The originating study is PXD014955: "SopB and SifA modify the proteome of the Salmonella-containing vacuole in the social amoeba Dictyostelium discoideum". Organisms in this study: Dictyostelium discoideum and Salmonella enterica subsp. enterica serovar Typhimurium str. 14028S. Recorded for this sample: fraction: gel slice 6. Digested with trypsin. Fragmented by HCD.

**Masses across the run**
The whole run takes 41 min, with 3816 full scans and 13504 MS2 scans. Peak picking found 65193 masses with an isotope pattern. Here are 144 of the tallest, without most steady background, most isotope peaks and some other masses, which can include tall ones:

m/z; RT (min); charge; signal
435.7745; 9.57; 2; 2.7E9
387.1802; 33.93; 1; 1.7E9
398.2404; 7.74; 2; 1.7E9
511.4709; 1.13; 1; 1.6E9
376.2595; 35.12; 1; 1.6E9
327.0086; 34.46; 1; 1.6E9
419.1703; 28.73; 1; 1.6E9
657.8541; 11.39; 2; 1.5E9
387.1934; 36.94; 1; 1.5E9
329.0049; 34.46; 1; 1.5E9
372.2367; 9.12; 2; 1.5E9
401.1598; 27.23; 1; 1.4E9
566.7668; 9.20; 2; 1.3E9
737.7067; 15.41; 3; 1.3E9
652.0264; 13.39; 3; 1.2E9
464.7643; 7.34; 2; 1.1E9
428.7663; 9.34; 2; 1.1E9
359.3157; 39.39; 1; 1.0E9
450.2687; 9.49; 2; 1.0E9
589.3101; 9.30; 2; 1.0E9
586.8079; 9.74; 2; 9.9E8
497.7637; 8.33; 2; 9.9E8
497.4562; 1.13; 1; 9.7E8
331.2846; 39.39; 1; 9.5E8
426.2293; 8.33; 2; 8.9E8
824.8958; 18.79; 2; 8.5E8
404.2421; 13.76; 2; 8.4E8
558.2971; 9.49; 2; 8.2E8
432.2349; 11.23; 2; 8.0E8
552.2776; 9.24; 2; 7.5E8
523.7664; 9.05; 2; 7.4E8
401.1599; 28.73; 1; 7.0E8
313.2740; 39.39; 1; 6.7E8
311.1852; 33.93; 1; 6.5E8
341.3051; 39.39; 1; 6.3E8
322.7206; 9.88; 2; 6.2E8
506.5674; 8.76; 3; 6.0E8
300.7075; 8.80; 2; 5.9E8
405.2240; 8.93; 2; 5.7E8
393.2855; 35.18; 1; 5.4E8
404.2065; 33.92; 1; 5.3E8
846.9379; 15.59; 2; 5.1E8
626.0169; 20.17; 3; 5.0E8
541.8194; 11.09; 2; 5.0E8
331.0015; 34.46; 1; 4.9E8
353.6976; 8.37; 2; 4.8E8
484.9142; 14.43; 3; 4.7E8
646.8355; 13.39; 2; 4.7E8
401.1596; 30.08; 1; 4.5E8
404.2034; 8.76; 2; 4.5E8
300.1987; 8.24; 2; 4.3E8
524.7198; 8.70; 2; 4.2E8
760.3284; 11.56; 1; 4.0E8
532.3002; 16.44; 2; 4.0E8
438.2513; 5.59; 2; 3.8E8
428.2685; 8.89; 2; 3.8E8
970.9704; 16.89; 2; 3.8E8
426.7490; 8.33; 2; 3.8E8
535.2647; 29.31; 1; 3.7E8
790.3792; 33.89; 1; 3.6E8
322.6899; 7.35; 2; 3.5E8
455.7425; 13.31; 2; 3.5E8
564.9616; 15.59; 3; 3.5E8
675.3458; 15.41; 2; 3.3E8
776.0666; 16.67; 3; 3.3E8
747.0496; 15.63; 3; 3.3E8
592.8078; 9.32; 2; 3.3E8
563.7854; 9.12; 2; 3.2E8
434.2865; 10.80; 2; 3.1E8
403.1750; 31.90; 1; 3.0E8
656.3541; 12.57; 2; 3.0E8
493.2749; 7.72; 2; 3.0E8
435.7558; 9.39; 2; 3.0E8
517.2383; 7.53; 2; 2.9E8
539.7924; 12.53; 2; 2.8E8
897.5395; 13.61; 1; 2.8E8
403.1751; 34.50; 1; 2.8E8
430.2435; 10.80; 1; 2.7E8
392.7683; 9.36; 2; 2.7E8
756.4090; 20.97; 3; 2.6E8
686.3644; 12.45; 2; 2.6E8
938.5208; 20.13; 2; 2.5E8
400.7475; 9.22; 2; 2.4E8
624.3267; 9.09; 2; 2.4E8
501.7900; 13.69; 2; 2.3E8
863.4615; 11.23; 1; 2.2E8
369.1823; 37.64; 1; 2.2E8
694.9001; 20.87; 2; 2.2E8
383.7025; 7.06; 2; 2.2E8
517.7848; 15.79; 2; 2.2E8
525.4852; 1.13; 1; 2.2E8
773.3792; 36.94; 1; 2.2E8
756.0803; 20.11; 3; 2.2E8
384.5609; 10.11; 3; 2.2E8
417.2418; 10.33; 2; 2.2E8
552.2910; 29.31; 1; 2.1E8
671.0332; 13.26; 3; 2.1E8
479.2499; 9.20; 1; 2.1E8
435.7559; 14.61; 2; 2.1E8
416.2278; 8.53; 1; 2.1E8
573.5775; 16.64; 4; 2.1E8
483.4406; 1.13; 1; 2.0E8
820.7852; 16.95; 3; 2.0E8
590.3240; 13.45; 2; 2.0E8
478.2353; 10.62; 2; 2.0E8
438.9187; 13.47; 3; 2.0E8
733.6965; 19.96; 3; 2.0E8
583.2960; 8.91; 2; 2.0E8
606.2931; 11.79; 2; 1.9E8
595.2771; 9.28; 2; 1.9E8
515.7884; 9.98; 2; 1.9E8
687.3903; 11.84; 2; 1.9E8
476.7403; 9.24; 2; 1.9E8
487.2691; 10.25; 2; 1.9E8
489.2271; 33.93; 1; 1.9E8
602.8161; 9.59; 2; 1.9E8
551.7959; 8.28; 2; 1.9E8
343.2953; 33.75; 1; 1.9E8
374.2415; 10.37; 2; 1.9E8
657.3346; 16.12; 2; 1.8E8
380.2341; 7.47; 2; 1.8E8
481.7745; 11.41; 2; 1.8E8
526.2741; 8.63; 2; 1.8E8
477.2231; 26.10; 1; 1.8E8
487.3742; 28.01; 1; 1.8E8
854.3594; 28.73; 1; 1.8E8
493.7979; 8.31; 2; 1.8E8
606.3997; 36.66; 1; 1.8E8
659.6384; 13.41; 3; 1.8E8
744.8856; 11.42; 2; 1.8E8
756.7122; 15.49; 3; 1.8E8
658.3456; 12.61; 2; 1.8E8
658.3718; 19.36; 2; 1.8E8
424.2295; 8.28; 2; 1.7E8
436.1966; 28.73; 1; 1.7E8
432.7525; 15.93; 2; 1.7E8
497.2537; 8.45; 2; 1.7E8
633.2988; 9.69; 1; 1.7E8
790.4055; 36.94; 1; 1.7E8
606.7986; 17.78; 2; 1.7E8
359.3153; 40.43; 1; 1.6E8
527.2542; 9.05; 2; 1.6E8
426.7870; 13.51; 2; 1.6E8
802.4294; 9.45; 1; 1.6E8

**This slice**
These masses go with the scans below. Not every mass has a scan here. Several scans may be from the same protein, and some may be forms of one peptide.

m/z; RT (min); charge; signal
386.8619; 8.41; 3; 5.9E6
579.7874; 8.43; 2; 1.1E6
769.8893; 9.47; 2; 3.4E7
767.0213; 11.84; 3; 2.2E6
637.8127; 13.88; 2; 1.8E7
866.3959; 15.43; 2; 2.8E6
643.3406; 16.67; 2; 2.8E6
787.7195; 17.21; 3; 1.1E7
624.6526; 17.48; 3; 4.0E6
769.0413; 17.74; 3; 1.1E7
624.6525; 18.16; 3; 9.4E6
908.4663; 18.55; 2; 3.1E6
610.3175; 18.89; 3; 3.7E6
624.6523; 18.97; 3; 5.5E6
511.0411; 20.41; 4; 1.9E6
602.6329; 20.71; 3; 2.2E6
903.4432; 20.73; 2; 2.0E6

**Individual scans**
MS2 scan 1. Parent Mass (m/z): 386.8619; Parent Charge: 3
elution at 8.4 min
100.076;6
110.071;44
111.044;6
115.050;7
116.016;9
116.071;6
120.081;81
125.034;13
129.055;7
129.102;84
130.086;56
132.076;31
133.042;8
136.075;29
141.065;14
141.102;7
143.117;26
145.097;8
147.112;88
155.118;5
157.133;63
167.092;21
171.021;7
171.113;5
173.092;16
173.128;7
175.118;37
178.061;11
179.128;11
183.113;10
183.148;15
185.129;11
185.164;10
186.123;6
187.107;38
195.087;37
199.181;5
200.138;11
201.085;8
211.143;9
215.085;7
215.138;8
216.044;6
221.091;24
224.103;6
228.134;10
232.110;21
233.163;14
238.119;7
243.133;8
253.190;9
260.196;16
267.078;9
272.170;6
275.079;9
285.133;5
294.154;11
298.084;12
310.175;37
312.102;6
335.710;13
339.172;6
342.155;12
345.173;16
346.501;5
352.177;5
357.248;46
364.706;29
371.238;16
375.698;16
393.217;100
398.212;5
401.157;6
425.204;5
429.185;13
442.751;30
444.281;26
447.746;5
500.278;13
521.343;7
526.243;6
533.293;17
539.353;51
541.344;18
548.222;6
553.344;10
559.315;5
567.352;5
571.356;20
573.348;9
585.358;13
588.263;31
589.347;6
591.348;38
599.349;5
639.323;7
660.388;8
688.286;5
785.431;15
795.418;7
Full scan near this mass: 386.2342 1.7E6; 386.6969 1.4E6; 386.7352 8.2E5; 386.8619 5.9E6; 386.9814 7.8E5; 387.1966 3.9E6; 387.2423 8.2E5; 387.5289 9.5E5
Leading candidate: NC[+57.0215]VGHFSPLK
Probability: 99%
Explained peaks: y7(2+) (393.217), y1 (147.112), y1-H2O (129.102), imm F (120.081), y1-NH3 (130.086), y3 (357.248), imm H (110.071), y5 (591.348), y8(2+) (442.751), y6(2+) (364.706), y4 (444.281), y2 (260.196), y7 (785.431), internal GHFS (429.185), internal GHF (342.155), internal VGH (294.154), y3(2+) (179.128), b2 (275.079), imm C(cam) (133.042)

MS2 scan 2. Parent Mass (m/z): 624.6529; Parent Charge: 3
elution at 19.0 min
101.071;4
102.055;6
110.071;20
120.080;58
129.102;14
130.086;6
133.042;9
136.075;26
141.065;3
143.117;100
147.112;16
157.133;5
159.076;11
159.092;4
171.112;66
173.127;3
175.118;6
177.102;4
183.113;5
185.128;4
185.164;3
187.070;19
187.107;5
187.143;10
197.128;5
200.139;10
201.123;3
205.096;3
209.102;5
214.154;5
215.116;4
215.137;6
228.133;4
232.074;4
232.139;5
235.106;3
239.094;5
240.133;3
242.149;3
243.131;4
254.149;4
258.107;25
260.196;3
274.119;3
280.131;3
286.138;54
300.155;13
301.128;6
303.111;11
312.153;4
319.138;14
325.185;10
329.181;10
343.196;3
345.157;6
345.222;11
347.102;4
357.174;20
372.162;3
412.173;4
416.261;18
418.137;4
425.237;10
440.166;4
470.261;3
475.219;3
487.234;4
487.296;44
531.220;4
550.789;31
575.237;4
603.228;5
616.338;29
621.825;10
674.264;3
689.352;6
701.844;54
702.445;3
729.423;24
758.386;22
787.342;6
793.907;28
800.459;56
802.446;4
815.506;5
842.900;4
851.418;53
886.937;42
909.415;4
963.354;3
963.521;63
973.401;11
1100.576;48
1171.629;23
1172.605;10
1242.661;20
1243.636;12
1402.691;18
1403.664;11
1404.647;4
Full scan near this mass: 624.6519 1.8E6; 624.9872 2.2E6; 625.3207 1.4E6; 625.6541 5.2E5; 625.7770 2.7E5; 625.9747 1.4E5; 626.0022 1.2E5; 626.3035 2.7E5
Leading candidate: unknown

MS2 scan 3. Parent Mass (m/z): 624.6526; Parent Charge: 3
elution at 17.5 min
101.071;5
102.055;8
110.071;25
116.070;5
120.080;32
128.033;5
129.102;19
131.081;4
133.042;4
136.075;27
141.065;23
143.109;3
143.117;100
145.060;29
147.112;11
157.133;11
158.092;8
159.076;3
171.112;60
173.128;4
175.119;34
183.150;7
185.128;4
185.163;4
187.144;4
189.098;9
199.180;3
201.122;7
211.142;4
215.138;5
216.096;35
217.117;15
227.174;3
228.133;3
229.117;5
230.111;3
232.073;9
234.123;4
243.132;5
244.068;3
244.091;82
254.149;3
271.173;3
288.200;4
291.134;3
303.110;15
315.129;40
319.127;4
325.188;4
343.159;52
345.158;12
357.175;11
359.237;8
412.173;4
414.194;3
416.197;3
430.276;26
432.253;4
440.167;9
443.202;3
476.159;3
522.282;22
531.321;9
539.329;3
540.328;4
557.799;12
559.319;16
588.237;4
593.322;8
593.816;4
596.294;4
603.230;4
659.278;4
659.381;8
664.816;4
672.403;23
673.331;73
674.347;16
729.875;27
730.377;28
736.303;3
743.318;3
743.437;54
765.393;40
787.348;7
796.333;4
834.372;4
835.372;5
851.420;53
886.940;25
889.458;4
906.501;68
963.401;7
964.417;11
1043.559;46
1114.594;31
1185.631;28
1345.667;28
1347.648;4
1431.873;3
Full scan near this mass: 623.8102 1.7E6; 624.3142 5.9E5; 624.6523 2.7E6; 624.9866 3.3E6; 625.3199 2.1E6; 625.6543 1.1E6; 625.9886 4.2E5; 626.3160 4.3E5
Leading candidate: VAD[+57.0215]AIC[+57.0215]AAHYALEAALR
Probability: 90%
Explained peaks: a2 (143.117), internal AD[+57.0215] (244.091), y12(2+) (673.331), y8 (906.501), b2 (171.112), y7 (743.437), y15(2+) (851.420), b3 (343.159), y9 (1043.559), internal AD[+57.0215]A (315.129), y14(2+) (765.393), internal AD[+57.0215]-CO (216.096), y1 (175.119), y10 (1114.594), y11 (1185.631), y12 (1345.667), y13(2+) 13C (730.377), y13(2+) (729.875), imm Y (136.075), y4 (430.276), imm H (110.071), y16(2+) (886.940), y6 (672.403), y9(2+) (522.282), y5 (559.319), internal C[+57.0215]AA (303.110), internal AIC[+57.0215] (345.158), y10(2+) (557.799), internal D[+57.0215]AI (357.175), internal AI-CO (157.133), internal C[+57.0215]A (232.073), internal C[+57.0215]AAH (440.167), y11(2+) (593.322), y3 (359.237), imm E (102.055), y1-NH3 (158.092), internal LE-CO (215.138), internal LE (243.132), imm C(cam) (133.042), y12-NH3(2+) (664.816), internal AI (185.128), y2 (288.200), y8-NH3 (889.458), internal AIC[+57.0215]A (416.197), b4 (414.194), y2-NH3 (271.173), internal AAHY (443.202)

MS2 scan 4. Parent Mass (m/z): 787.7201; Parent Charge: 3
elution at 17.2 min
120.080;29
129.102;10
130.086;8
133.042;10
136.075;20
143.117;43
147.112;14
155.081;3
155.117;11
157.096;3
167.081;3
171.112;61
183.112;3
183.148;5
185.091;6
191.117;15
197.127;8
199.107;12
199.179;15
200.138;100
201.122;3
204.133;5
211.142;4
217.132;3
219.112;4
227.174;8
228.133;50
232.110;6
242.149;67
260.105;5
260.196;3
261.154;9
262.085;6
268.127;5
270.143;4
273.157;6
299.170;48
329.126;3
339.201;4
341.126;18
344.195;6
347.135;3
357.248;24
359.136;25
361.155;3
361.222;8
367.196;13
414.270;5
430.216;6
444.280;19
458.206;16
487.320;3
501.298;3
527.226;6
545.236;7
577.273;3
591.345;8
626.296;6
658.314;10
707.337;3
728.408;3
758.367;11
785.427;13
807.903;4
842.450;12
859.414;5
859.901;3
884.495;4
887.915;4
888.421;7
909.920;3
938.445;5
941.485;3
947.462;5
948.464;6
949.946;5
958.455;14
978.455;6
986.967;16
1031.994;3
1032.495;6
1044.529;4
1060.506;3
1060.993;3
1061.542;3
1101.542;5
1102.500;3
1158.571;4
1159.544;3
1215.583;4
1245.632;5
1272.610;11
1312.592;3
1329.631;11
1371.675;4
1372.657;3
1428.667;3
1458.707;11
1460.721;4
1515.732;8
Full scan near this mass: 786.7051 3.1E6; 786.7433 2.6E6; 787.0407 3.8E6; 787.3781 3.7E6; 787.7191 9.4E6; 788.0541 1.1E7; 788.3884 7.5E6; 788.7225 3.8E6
Leading candidate: unidentified

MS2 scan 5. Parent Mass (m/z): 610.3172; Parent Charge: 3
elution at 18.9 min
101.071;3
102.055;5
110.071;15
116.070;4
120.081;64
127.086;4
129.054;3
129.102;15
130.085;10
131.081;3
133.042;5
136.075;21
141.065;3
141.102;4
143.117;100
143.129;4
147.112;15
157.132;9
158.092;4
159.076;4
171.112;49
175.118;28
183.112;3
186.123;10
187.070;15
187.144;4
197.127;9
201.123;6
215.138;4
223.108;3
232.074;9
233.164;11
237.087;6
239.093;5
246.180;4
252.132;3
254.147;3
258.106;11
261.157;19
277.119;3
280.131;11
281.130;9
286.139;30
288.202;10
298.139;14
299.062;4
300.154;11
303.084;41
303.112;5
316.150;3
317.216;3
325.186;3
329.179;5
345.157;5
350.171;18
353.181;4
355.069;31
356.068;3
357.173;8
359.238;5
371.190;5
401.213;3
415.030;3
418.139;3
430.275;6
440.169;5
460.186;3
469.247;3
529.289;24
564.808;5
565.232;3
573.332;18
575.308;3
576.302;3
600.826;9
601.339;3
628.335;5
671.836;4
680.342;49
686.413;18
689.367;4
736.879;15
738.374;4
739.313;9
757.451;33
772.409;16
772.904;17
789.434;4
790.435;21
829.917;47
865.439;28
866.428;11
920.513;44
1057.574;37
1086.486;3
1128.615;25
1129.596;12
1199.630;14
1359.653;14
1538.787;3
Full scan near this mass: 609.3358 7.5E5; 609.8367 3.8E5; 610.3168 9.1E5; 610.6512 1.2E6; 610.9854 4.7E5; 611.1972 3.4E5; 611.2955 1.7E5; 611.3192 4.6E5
Against scan 3, this peptide measures about 43.01 Da lighter. Recurring here: scan 3's b2, y1, y2, y3 and y4. Moved by the same mass, divided by the ion's charge: that scan's y15(2+) to 829.917, y16(2+) to 865.439.
Leading candidate: VADAIC[+57.0215]AAHYALE[+14.0157]AALR
Probability: 90%
Explained peaks: a2 (143.117), b2 (171.112), y12(2+) (680.342), y15(2+) (829.917), y8 (920.513), y9 (1057.574), y7 (757.451), b3 (286.139), y1 (175.118), y16(2+) (865.439), y10 (1128.615), y9(2+) (529.289), imm Y (136.075), y5 (573.332), y6 (686.413), y14(2+) 13C (772.904), y14(2+) (772.409), y13(2+) (736.879), internal AD (187.070), imm H (110.071), y11 (1199.630), internal DAI (300.154), internal ADA (258.106), y2 (288.202), internal C[+57.0215]A (232.074), b4 (357.173), y4 (430.275), y10(2+) (564.808), internal ADAI (371.190), y3 (359.238), internal C[+57.0215]AAH (440.169), a4 (329.179), imm C(cam) (133.042), internal C[+57.0215]AA (303.112), internal AIC[+57.0215] (345.157), y12-NH3(2+) (671.836), internal AD-CO (159.076), y1-NH3 (158.092), internal DAIC[+57.0215] (460.186)

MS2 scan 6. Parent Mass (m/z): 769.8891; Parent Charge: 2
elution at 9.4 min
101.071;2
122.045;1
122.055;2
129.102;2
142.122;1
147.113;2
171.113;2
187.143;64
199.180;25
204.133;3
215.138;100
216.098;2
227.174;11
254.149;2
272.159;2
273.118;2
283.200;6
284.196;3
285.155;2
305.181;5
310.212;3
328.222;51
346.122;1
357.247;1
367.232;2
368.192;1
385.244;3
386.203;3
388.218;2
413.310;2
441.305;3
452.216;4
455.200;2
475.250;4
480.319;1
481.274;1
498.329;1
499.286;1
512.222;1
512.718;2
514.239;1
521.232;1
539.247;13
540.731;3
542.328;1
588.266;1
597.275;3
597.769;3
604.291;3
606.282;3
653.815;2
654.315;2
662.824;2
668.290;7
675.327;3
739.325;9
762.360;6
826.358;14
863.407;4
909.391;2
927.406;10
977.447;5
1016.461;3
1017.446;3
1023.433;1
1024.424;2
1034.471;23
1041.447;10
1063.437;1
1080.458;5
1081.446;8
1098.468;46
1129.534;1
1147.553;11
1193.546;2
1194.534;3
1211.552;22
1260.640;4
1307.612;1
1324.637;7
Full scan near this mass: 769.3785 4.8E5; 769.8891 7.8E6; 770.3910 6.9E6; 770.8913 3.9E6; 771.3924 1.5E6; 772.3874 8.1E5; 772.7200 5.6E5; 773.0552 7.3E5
Leading candidate: TIIIGNTSAESM[+15.9949]TGK
Probability: 99%
Explained peaks: b2 (215.138), a2 (187.143), b3 (328.222), y11 (1098.468), internal II-CO (199.180), y11-CH4SO (1034.471), y12 (1211.552), y8 (826.358), y5 (539.247), internal II (227.174), y12-CH4SO (1147.553), y10 (1041.447), y9 (927.406), y7 (739.325), y11-NH3 (1081.446), y6 (668.290), y13 (1324.637), y8-CH4SO (762.360), y10-CH4SO (977.447), y11-H2O (1080.458), y3 (305.181), y9-CH4SO (863.407), y4 (452.216), y5-CH4SO (475.250), y13-CH4SO (1260.640), y12(2+) (606.282), y12-H2O(2+) (597.275), y7-CH4SO (675.327), y12-NH3 (1194.534), y2 (204.133), b3-H2O (310.212), internal IGNT (386.203), internal IIG (284.196), y6-CH4SO (604.291), b4 (441.305), y12-NH3(2+) (597.769), y11-H2O(2+) (540.731), y12-H2O (1193.546), internal IGN (285.155), y10-NH3 (1024.424), a4 (413.310), y1-H2O (129.102), y13-NH3(2+) (654.315), internal NT (216.098), y1 (147.113), internal GNT (273.118), y13(2+) (662.824), y9-H2O(2+) (455.200), y13-H2O(2+) (653.815), y4-CH4SO (388.218), internal IG (171.113), y10-NH3(2+) (512.718), y9-H2O (909.391), y10-H2O(2+) (512.222), y10(2+) (521.232), y13-NH3 (1307.612), y10-H2O (1023.433), b5-H2O (480.319), b5 (498.329)

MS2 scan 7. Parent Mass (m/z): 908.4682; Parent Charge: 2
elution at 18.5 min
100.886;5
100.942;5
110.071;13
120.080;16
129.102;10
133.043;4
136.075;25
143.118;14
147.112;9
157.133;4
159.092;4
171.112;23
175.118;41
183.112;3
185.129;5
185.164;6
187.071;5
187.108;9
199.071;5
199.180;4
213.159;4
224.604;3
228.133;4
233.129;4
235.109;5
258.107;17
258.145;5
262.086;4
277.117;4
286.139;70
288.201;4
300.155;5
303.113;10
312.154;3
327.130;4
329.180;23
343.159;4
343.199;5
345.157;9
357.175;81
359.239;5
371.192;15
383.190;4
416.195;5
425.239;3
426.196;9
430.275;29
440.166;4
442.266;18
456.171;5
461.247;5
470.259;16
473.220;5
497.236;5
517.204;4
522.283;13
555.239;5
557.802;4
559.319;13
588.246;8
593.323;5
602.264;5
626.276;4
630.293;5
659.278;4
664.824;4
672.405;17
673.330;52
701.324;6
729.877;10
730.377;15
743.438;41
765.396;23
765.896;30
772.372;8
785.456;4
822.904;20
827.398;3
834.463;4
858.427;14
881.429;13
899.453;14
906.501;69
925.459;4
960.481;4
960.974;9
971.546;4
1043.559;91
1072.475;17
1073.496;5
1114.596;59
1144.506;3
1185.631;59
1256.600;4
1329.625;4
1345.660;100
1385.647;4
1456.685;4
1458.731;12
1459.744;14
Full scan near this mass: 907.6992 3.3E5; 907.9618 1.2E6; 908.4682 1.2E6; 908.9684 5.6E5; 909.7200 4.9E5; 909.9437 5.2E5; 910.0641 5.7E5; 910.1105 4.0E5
Leading candidate: VADAIC[+57.0215]AAHYALEAALR via the M+1 peak
Probability: 99%
Explained peaks: y12 (1345.660), y9 (1043.559), b4 (357.175), b3 (286.139), y8 (906.501), y10 (1114.596), y11 (1185.631), y12(2+) (673.330), y1 (175.118), y7 (743.438), y14(2+) 13C (765.896), y4 (430.275), imm Y (136.075), a4 (329.180), b2 (171.112), y14(2+) (765.396), y15(2+) (822.904), a5 (442.266), b10 (1072.475), y6 (672.405), internal ADA (258.107), b5 (470.259), internal ADAI (371.192), y13(2+) 13C (730.377), y13 13C (1459.744), y16(2+) (858.427), parent-NH3(2+) (899.453), a2 (143.118), y5 (559.319), y9(2+) (522.283), imm H (110.071), y13 (1458.731), y13(2+) (729.877), internal C[+57.0215]AA (303.113), internal AIC[+57.0215] (345.157), b7 (701.324), internal YA (235.109), internal AD (187.071), internal DAI (300.155), y11(2+) (593.323), internal AI (185.129), y3 (359.239), b6 (630.293), internal AIC[+57.0215]A (416.195), a3 (258.145), imm C(cam) (133.043), y10(2+) (557.802), y2 (288.201), b14 (1456.685), b13 (1385.647), internal AI-CO (157.133), b12 (1256.600), internal C[+57.0215]AAH (440.166), y12-NH3(2+) (664.824)

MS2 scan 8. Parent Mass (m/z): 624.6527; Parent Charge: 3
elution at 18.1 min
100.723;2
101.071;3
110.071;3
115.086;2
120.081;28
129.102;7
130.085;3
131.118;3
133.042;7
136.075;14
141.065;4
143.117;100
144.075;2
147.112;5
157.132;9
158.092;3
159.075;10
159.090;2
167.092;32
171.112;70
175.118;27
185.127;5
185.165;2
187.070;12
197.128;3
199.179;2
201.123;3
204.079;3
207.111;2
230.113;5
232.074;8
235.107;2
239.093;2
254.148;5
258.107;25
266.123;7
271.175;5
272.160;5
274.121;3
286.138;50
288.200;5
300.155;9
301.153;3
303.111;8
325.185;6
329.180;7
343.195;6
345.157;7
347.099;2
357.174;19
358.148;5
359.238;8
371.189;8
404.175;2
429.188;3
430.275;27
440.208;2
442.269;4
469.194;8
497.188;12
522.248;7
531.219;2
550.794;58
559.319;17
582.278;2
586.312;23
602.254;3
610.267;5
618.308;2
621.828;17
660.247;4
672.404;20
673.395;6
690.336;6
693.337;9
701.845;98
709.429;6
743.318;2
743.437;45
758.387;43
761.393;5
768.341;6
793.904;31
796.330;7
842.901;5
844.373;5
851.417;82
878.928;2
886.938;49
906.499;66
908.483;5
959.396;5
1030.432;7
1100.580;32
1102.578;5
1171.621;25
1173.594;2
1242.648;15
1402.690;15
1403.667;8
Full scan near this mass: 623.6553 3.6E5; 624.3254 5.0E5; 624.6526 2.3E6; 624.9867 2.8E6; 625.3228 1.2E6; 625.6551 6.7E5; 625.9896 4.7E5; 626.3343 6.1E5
Same precursor as scan 3. A modification may sit on another residue here, which would move the fragments between the two sites. Shared peaks include scan 3's y3, y4, y5, y6, y7, y8, y15(2+) and y16(2+).
Leading candidate: VADAIC[+57.0215]AAH[+57.0215]YALEAALR
Probability: 90%
Explained peaks: a2 (143.117), y12(2+) (701.845), y15(2+) (851.417), b2 (171.112), y8 (906.499), y9(2+) (550.794), b3 (286.138), y16(2+) (886.938), y7 (743.437), y13(2+) (758.387), y9 (1100.580), y14(2+) (793.904), y4 (430.275), y1 (175.118), y10 (1171.621), internal ADA (258.107), y10(2+) (586.312), y6 (672.404), b4 (357.174), y11(2+) (621.828), y5 (559.319), y12 (1402.690), y11 (1242.648), imm Y (136.075), internal AD (187.070), internal C[+57.0215]AAH[+57.0215] (497.188), internal AD-CO (159.075), internal DAI (300.155), internal AI-CO (157.132), y12-NH3(2+) (693.337), internal C[+57.0215]A (232.074), internal ADAI (371.189), y3 (359.238), internal C[+57.0215]AA (303.111), a4 (329.180), imm C(cam) (133.042), internal AH[+57.0215] (266.123), internal AIC[+57.0215] (345.157), y2 (288.200), y15-NH3(2+) (842.901), internal H[+57.0215]Y (358.148), y2-NH3 (271.175), internal AI (185.127), internal C[+57.0215]A-CO (204.079), imm H (110.071), internal AH[+57.0215]Y (429.188), y1-NH3 (158.092), internal IC[+57.0215] (274.121), internal YA (235.107), internal YA-CO (207.111)

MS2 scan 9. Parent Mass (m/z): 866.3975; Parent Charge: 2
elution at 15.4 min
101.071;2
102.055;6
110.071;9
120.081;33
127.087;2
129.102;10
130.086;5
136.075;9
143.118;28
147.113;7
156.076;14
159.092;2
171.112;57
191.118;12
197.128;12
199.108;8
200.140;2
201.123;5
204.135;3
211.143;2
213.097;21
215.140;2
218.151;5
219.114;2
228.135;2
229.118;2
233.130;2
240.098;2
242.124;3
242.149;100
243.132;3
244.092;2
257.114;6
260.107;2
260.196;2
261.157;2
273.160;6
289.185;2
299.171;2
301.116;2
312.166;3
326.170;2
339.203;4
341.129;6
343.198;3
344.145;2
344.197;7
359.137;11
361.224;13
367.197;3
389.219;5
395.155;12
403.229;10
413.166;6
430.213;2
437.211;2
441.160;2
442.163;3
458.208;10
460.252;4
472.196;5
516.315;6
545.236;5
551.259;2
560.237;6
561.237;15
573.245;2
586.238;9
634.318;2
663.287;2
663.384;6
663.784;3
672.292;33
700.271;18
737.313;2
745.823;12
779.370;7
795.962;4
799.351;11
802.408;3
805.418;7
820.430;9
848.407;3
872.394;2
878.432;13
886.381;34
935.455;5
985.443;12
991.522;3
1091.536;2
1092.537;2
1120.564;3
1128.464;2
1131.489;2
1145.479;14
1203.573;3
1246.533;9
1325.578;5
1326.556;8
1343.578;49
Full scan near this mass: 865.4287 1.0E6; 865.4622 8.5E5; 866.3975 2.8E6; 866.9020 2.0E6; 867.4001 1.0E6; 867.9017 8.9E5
Leading candidate: GIAFPTC[+57.0215]VSVNNC[+57.0215]VGH
Probability: 99%
Explained peaks: b3 (242.149), b2 (171.112), y12 (1343.578), y8 (886.381), imm F (120.081), y12(2+) (672.292), a2 (143.118), y2 (213.097), y10 (1145.479), y1 (156.076), a4 (361.224), y13(2+) (745.823), y9 (985.443), internal AF-CO (191.118), y7 (799.351), internal PTC[+57.0215] (359.137), internal PTC[+57.0215]V (458.208), y5 (586.238), y11 (1246.533), imm H (110.071), internal PT (199.108), y12-NH3 (1326.556), internal PTC[+57.0215]-H2O (341.129), b4 (389.219), y12-H2O (1325.578), internal PTC[+57.0215]VS (545.236), y4 (472.196), y3 (312.166), y12-NH3(2+) (663.784), y12-H2O(2+) (663.287), y13-NH3(2+) (737.313), internal AF (219.114), internal C[+57.0215]V (260.107), y10(2+) (573.245)

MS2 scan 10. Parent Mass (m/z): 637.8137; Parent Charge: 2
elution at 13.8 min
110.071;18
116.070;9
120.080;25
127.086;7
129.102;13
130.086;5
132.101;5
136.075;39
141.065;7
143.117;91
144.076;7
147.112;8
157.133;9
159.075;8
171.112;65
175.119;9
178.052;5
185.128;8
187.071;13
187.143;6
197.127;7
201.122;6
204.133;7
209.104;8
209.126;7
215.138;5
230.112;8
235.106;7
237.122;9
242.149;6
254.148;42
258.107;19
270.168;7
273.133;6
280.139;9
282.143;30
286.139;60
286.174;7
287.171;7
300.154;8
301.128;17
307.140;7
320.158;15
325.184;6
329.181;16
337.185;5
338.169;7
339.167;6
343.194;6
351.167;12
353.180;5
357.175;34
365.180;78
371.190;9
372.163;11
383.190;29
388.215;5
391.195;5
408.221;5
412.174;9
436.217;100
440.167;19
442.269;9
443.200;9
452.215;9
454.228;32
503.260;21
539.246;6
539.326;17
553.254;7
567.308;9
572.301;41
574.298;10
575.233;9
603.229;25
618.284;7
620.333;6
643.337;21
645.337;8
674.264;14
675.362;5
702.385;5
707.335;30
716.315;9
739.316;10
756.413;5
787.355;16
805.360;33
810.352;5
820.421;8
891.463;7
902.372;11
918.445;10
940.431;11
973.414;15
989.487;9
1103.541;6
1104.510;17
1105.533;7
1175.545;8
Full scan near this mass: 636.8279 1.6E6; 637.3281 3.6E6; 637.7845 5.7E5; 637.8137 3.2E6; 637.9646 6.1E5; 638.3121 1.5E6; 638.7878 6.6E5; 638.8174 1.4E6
Against scan 8, this peptide measures about 597.32 Da lighter. Shared peaks include that scan's b2, b3 and b4. Moved by the same mass: that scan's y9 to 503.260 (y4 here), y10 to 574.298 (y5 here), y11 to 645.337 (y6 here), y12 to 805.360 (y7 here).
Leading candidate: VADAIC[+57.0215]AAHYAL
Probability: 99%
Explained peaks: a2 (143.117), b2 (171.112), b3 (286.139), imm Y (136.075), b4 (357.175), y7 (805.360), y4 (503.260), internal C[+57.0215]AAH (440.167), internal ADA (258.107), imm H (110.071), y10 (1104.510), a4 (329.181), internal AHY (372.163), y8 (918.445), y5 (574.298), internal AAHY (443.200), internal ADAI (371.190), y9 (989.487), internal AAH (280.139), y6 (645.337), y11 (1175.545), internal DAI (300.154), y2-H2O (185.128), b4-H2O (339.167), y1 (132.101)

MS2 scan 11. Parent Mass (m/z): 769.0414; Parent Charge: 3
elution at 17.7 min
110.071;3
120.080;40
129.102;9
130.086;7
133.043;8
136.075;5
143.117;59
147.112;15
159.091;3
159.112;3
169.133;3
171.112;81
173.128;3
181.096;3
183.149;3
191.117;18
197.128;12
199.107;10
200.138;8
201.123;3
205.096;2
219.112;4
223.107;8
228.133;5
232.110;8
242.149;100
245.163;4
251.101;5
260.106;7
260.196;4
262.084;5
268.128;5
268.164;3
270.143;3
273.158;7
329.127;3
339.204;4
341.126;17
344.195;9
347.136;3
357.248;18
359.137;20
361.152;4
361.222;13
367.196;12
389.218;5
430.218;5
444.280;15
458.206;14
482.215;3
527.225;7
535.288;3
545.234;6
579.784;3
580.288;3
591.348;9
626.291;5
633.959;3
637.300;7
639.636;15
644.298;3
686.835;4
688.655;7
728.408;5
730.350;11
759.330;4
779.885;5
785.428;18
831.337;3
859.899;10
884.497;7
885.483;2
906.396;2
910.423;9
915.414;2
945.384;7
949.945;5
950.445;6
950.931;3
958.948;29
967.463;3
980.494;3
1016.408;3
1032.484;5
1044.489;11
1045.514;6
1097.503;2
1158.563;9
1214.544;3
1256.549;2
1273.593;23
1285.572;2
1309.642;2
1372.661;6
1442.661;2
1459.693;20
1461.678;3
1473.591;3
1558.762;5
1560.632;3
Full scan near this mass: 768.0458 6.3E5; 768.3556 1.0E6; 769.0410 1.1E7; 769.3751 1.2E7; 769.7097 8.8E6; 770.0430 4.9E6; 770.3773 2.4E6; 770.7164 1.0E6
Against scan 9, this peptide measures about 573.32 Da heavier. The peaks in common include that scan's b2, b3 and b4. Moved by the same mass, divided by the ion's charge: scan 9's y7 to 1372.661 (y12 here), y8 to 1459.693 (y13 here), y9 to 1558.762 (y14 here), y10(2+) to 859.899 (y15(2+) here), y12(2+) to 958.948 (y17(2+) here).
Leading candidate: GIAFPTC[+57.0215]VSVN[+0.9840]NC[+57.0215]VGHFSPLK
Probability: 98%
Explained peaks: b3 (242.149), b2 (171.112), a2 (143.117), imm F (120.080), y17(2+) (958.948), y11 (1273.593), internal PTC[+57.0215] (359.137), y13 (1459.693), y3 (357.248), internal AF-CO (191.117), y7 (785.428), internal PTC[+57.0215]-H2O (341.126), y1 (147.112), y4 (444.280), internal PTC[+57.0215]V (458.206), a4 (361.222), y13(2+) (730.350), internal PT (199.107), y15(2+) (859.899), y10 (1158.563), y1-H2O (129.102), y5 (591.348), y16(2+) (910.423), internal C[+57.0215]V-CO (232.110), imm C(cam) (133.043), y11(2+) (637.300), y8 (884.497), y1-NH3 (130.086), y18(3+) (688.655), internal C[+57.0215]V (260.106), y12 (1372.661), internal PTC[+57.0215]VS (545.234), y17-H2O(2+) 13C (950.445), internal TC[+57.0215] (262.084), y14(2+) (779.885), y6 (728.408), b4 (389.218), y14 (1558.762), y18(2+) (1032.484), y17-H2O(2+) (949.945), internal TC[+57.0215]V (361.152), y2 (260.196), internal AF (219.112), y12(2+) (686.835), imm H (110.071), internal C[+57.0215]VS (347.136), internal PT-H2O (181.096), internal C[+57.0215]VS-H2O (329.127), y10(2+) 13C (580.288), y10(2+) (579.784), y13-NH3 (1442.661)

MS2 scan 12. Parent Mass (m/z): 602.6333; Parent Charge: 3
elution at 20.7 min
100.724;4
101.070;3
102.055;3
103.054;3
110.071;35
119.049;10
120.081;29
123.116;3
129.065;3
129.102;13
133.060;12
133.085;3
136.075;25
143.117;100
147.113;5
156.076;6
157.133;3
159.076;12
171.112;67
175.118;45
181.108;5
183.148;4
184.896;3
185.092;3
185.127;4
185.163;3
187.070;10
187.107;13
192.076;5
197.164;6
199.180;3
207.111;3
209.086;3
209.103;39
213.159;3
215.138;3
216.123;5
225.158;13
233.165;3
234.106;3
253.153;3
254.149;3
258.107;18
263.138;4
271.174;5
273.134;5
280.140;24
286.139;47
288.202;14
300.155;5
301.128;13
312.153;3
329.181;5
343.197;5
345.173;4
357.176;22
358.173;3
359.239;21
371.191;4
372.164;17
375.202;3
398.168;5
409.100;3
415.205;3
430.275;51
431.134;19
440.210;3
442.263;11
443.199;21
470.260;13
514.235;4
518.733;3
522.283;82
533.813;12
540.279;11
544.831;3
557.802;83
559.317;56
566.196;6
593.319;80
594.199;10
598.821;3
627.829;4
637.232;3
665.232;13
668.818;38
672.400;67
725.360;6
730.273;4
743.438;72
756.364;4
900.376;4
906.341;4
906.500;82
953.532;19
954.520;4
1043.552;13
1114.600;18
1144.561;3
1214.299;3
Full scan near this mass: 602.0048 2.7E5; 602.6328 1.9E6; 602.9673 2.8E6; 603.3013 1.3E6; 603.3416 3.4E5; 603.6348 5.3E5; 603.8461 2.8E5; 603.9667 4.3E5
Relative to scan 3, the neutral mass is about 66.06 Da lighter. Recurring here: scan 3's y6, y7, y8, y9, y9(2+), y10, y10(2+) and y11(2+).
Leading candidate: VADAIC[+47.9847]AAHYALEAALR
Probability: 90%
Explained peaks: a2 (143.117), y10(2+) (557.802), y8 (906.500), y9(2+) (522.283), y11(2+) (593.319), y7 (743.438), b2 (171.112), y6 (672.400), y5 (559.317), y4 (430.275), b3 (286.139), y1 (175.118), internal AH (209.103), y12(2+) (668.818), imm H (110.071), imm Y (136.075), internal AAH (280.140), b4 (357.176), internal AAHY (443.199), y3 (359.239), internal C[+47.9847]AAH (431.134), y10 (1114.600), internal ADA (258.107), internal AHY (372.164), y2 (288.202), internal HY (301.128), b5 (470.260), y9 (1043.552), internal AD-CO (159.076), a5 (442.263), internal AD (187.070), y13(2+) (725.360), a4 (329.181), internal HY-CO (273.134), y2-NH3 (271.174), internal DAI (300.155), internal AH-CO (181.108), b9 (900.376), internal AI (185.127), internal ADAI (371.191), imm E (102.055), internal AI-CO (157.133)

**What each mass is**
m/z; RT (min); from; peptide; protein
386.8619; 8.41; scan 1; NC[+57.0215]VGHFSPLK; prlA
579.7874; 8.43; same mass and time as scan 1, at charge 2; NC[+57.0215]VGHFSPLK; prlA
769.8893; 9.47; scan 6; TIIIGNTSAESM[+15.9949]TGK; prlA
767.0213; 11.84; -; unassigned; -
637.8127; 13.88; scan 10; VADAIC[+57.0215]AAHYAL; prlA
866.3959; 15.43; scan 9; GIAFPTC[+57.0215]VSVNNC[+57.0215]VGH; prlA
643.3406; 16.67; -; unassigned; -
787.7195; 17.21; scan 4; unassigned; -
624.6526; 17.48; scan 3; VAD[+57.0215]AIC[+57.0215]AAHYALEAALR; prlA
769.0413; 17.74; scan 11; GIAFPTC[+57.0215]VSVN[+0.9840]NC[+57.0215]VGHFSPLK; prlA
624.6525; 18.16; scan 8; VADAIC[+57.0215]AAH[+57.0215]YALEAALR; prlA
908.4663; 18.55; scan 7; VADAIC[+57.0215]AAHYALEAALR via the M+1 peak; prlA
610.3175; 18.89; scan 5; VADAIC[+57.0215]AAHYALE[+14.0157]AALR; prlA
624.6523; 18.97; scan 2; unassigned; -
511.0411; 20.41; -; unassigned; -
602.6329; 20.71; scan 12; VADAIC[+47.9847]AAHYALEAALR; prlA
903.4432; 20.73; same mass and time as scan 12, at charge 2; VADAIC[+47.9847]AAHYALEAALR; prlA

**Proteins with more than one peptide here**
- Scans 1, 3, 5, 6, 7, 8, 9, 10, 11 and 12: 6 peptides of Proliferation-associated protein A (prlA, Q1ZXG4). These scans cover residues 80-100 and 130-161 of its 385 residues.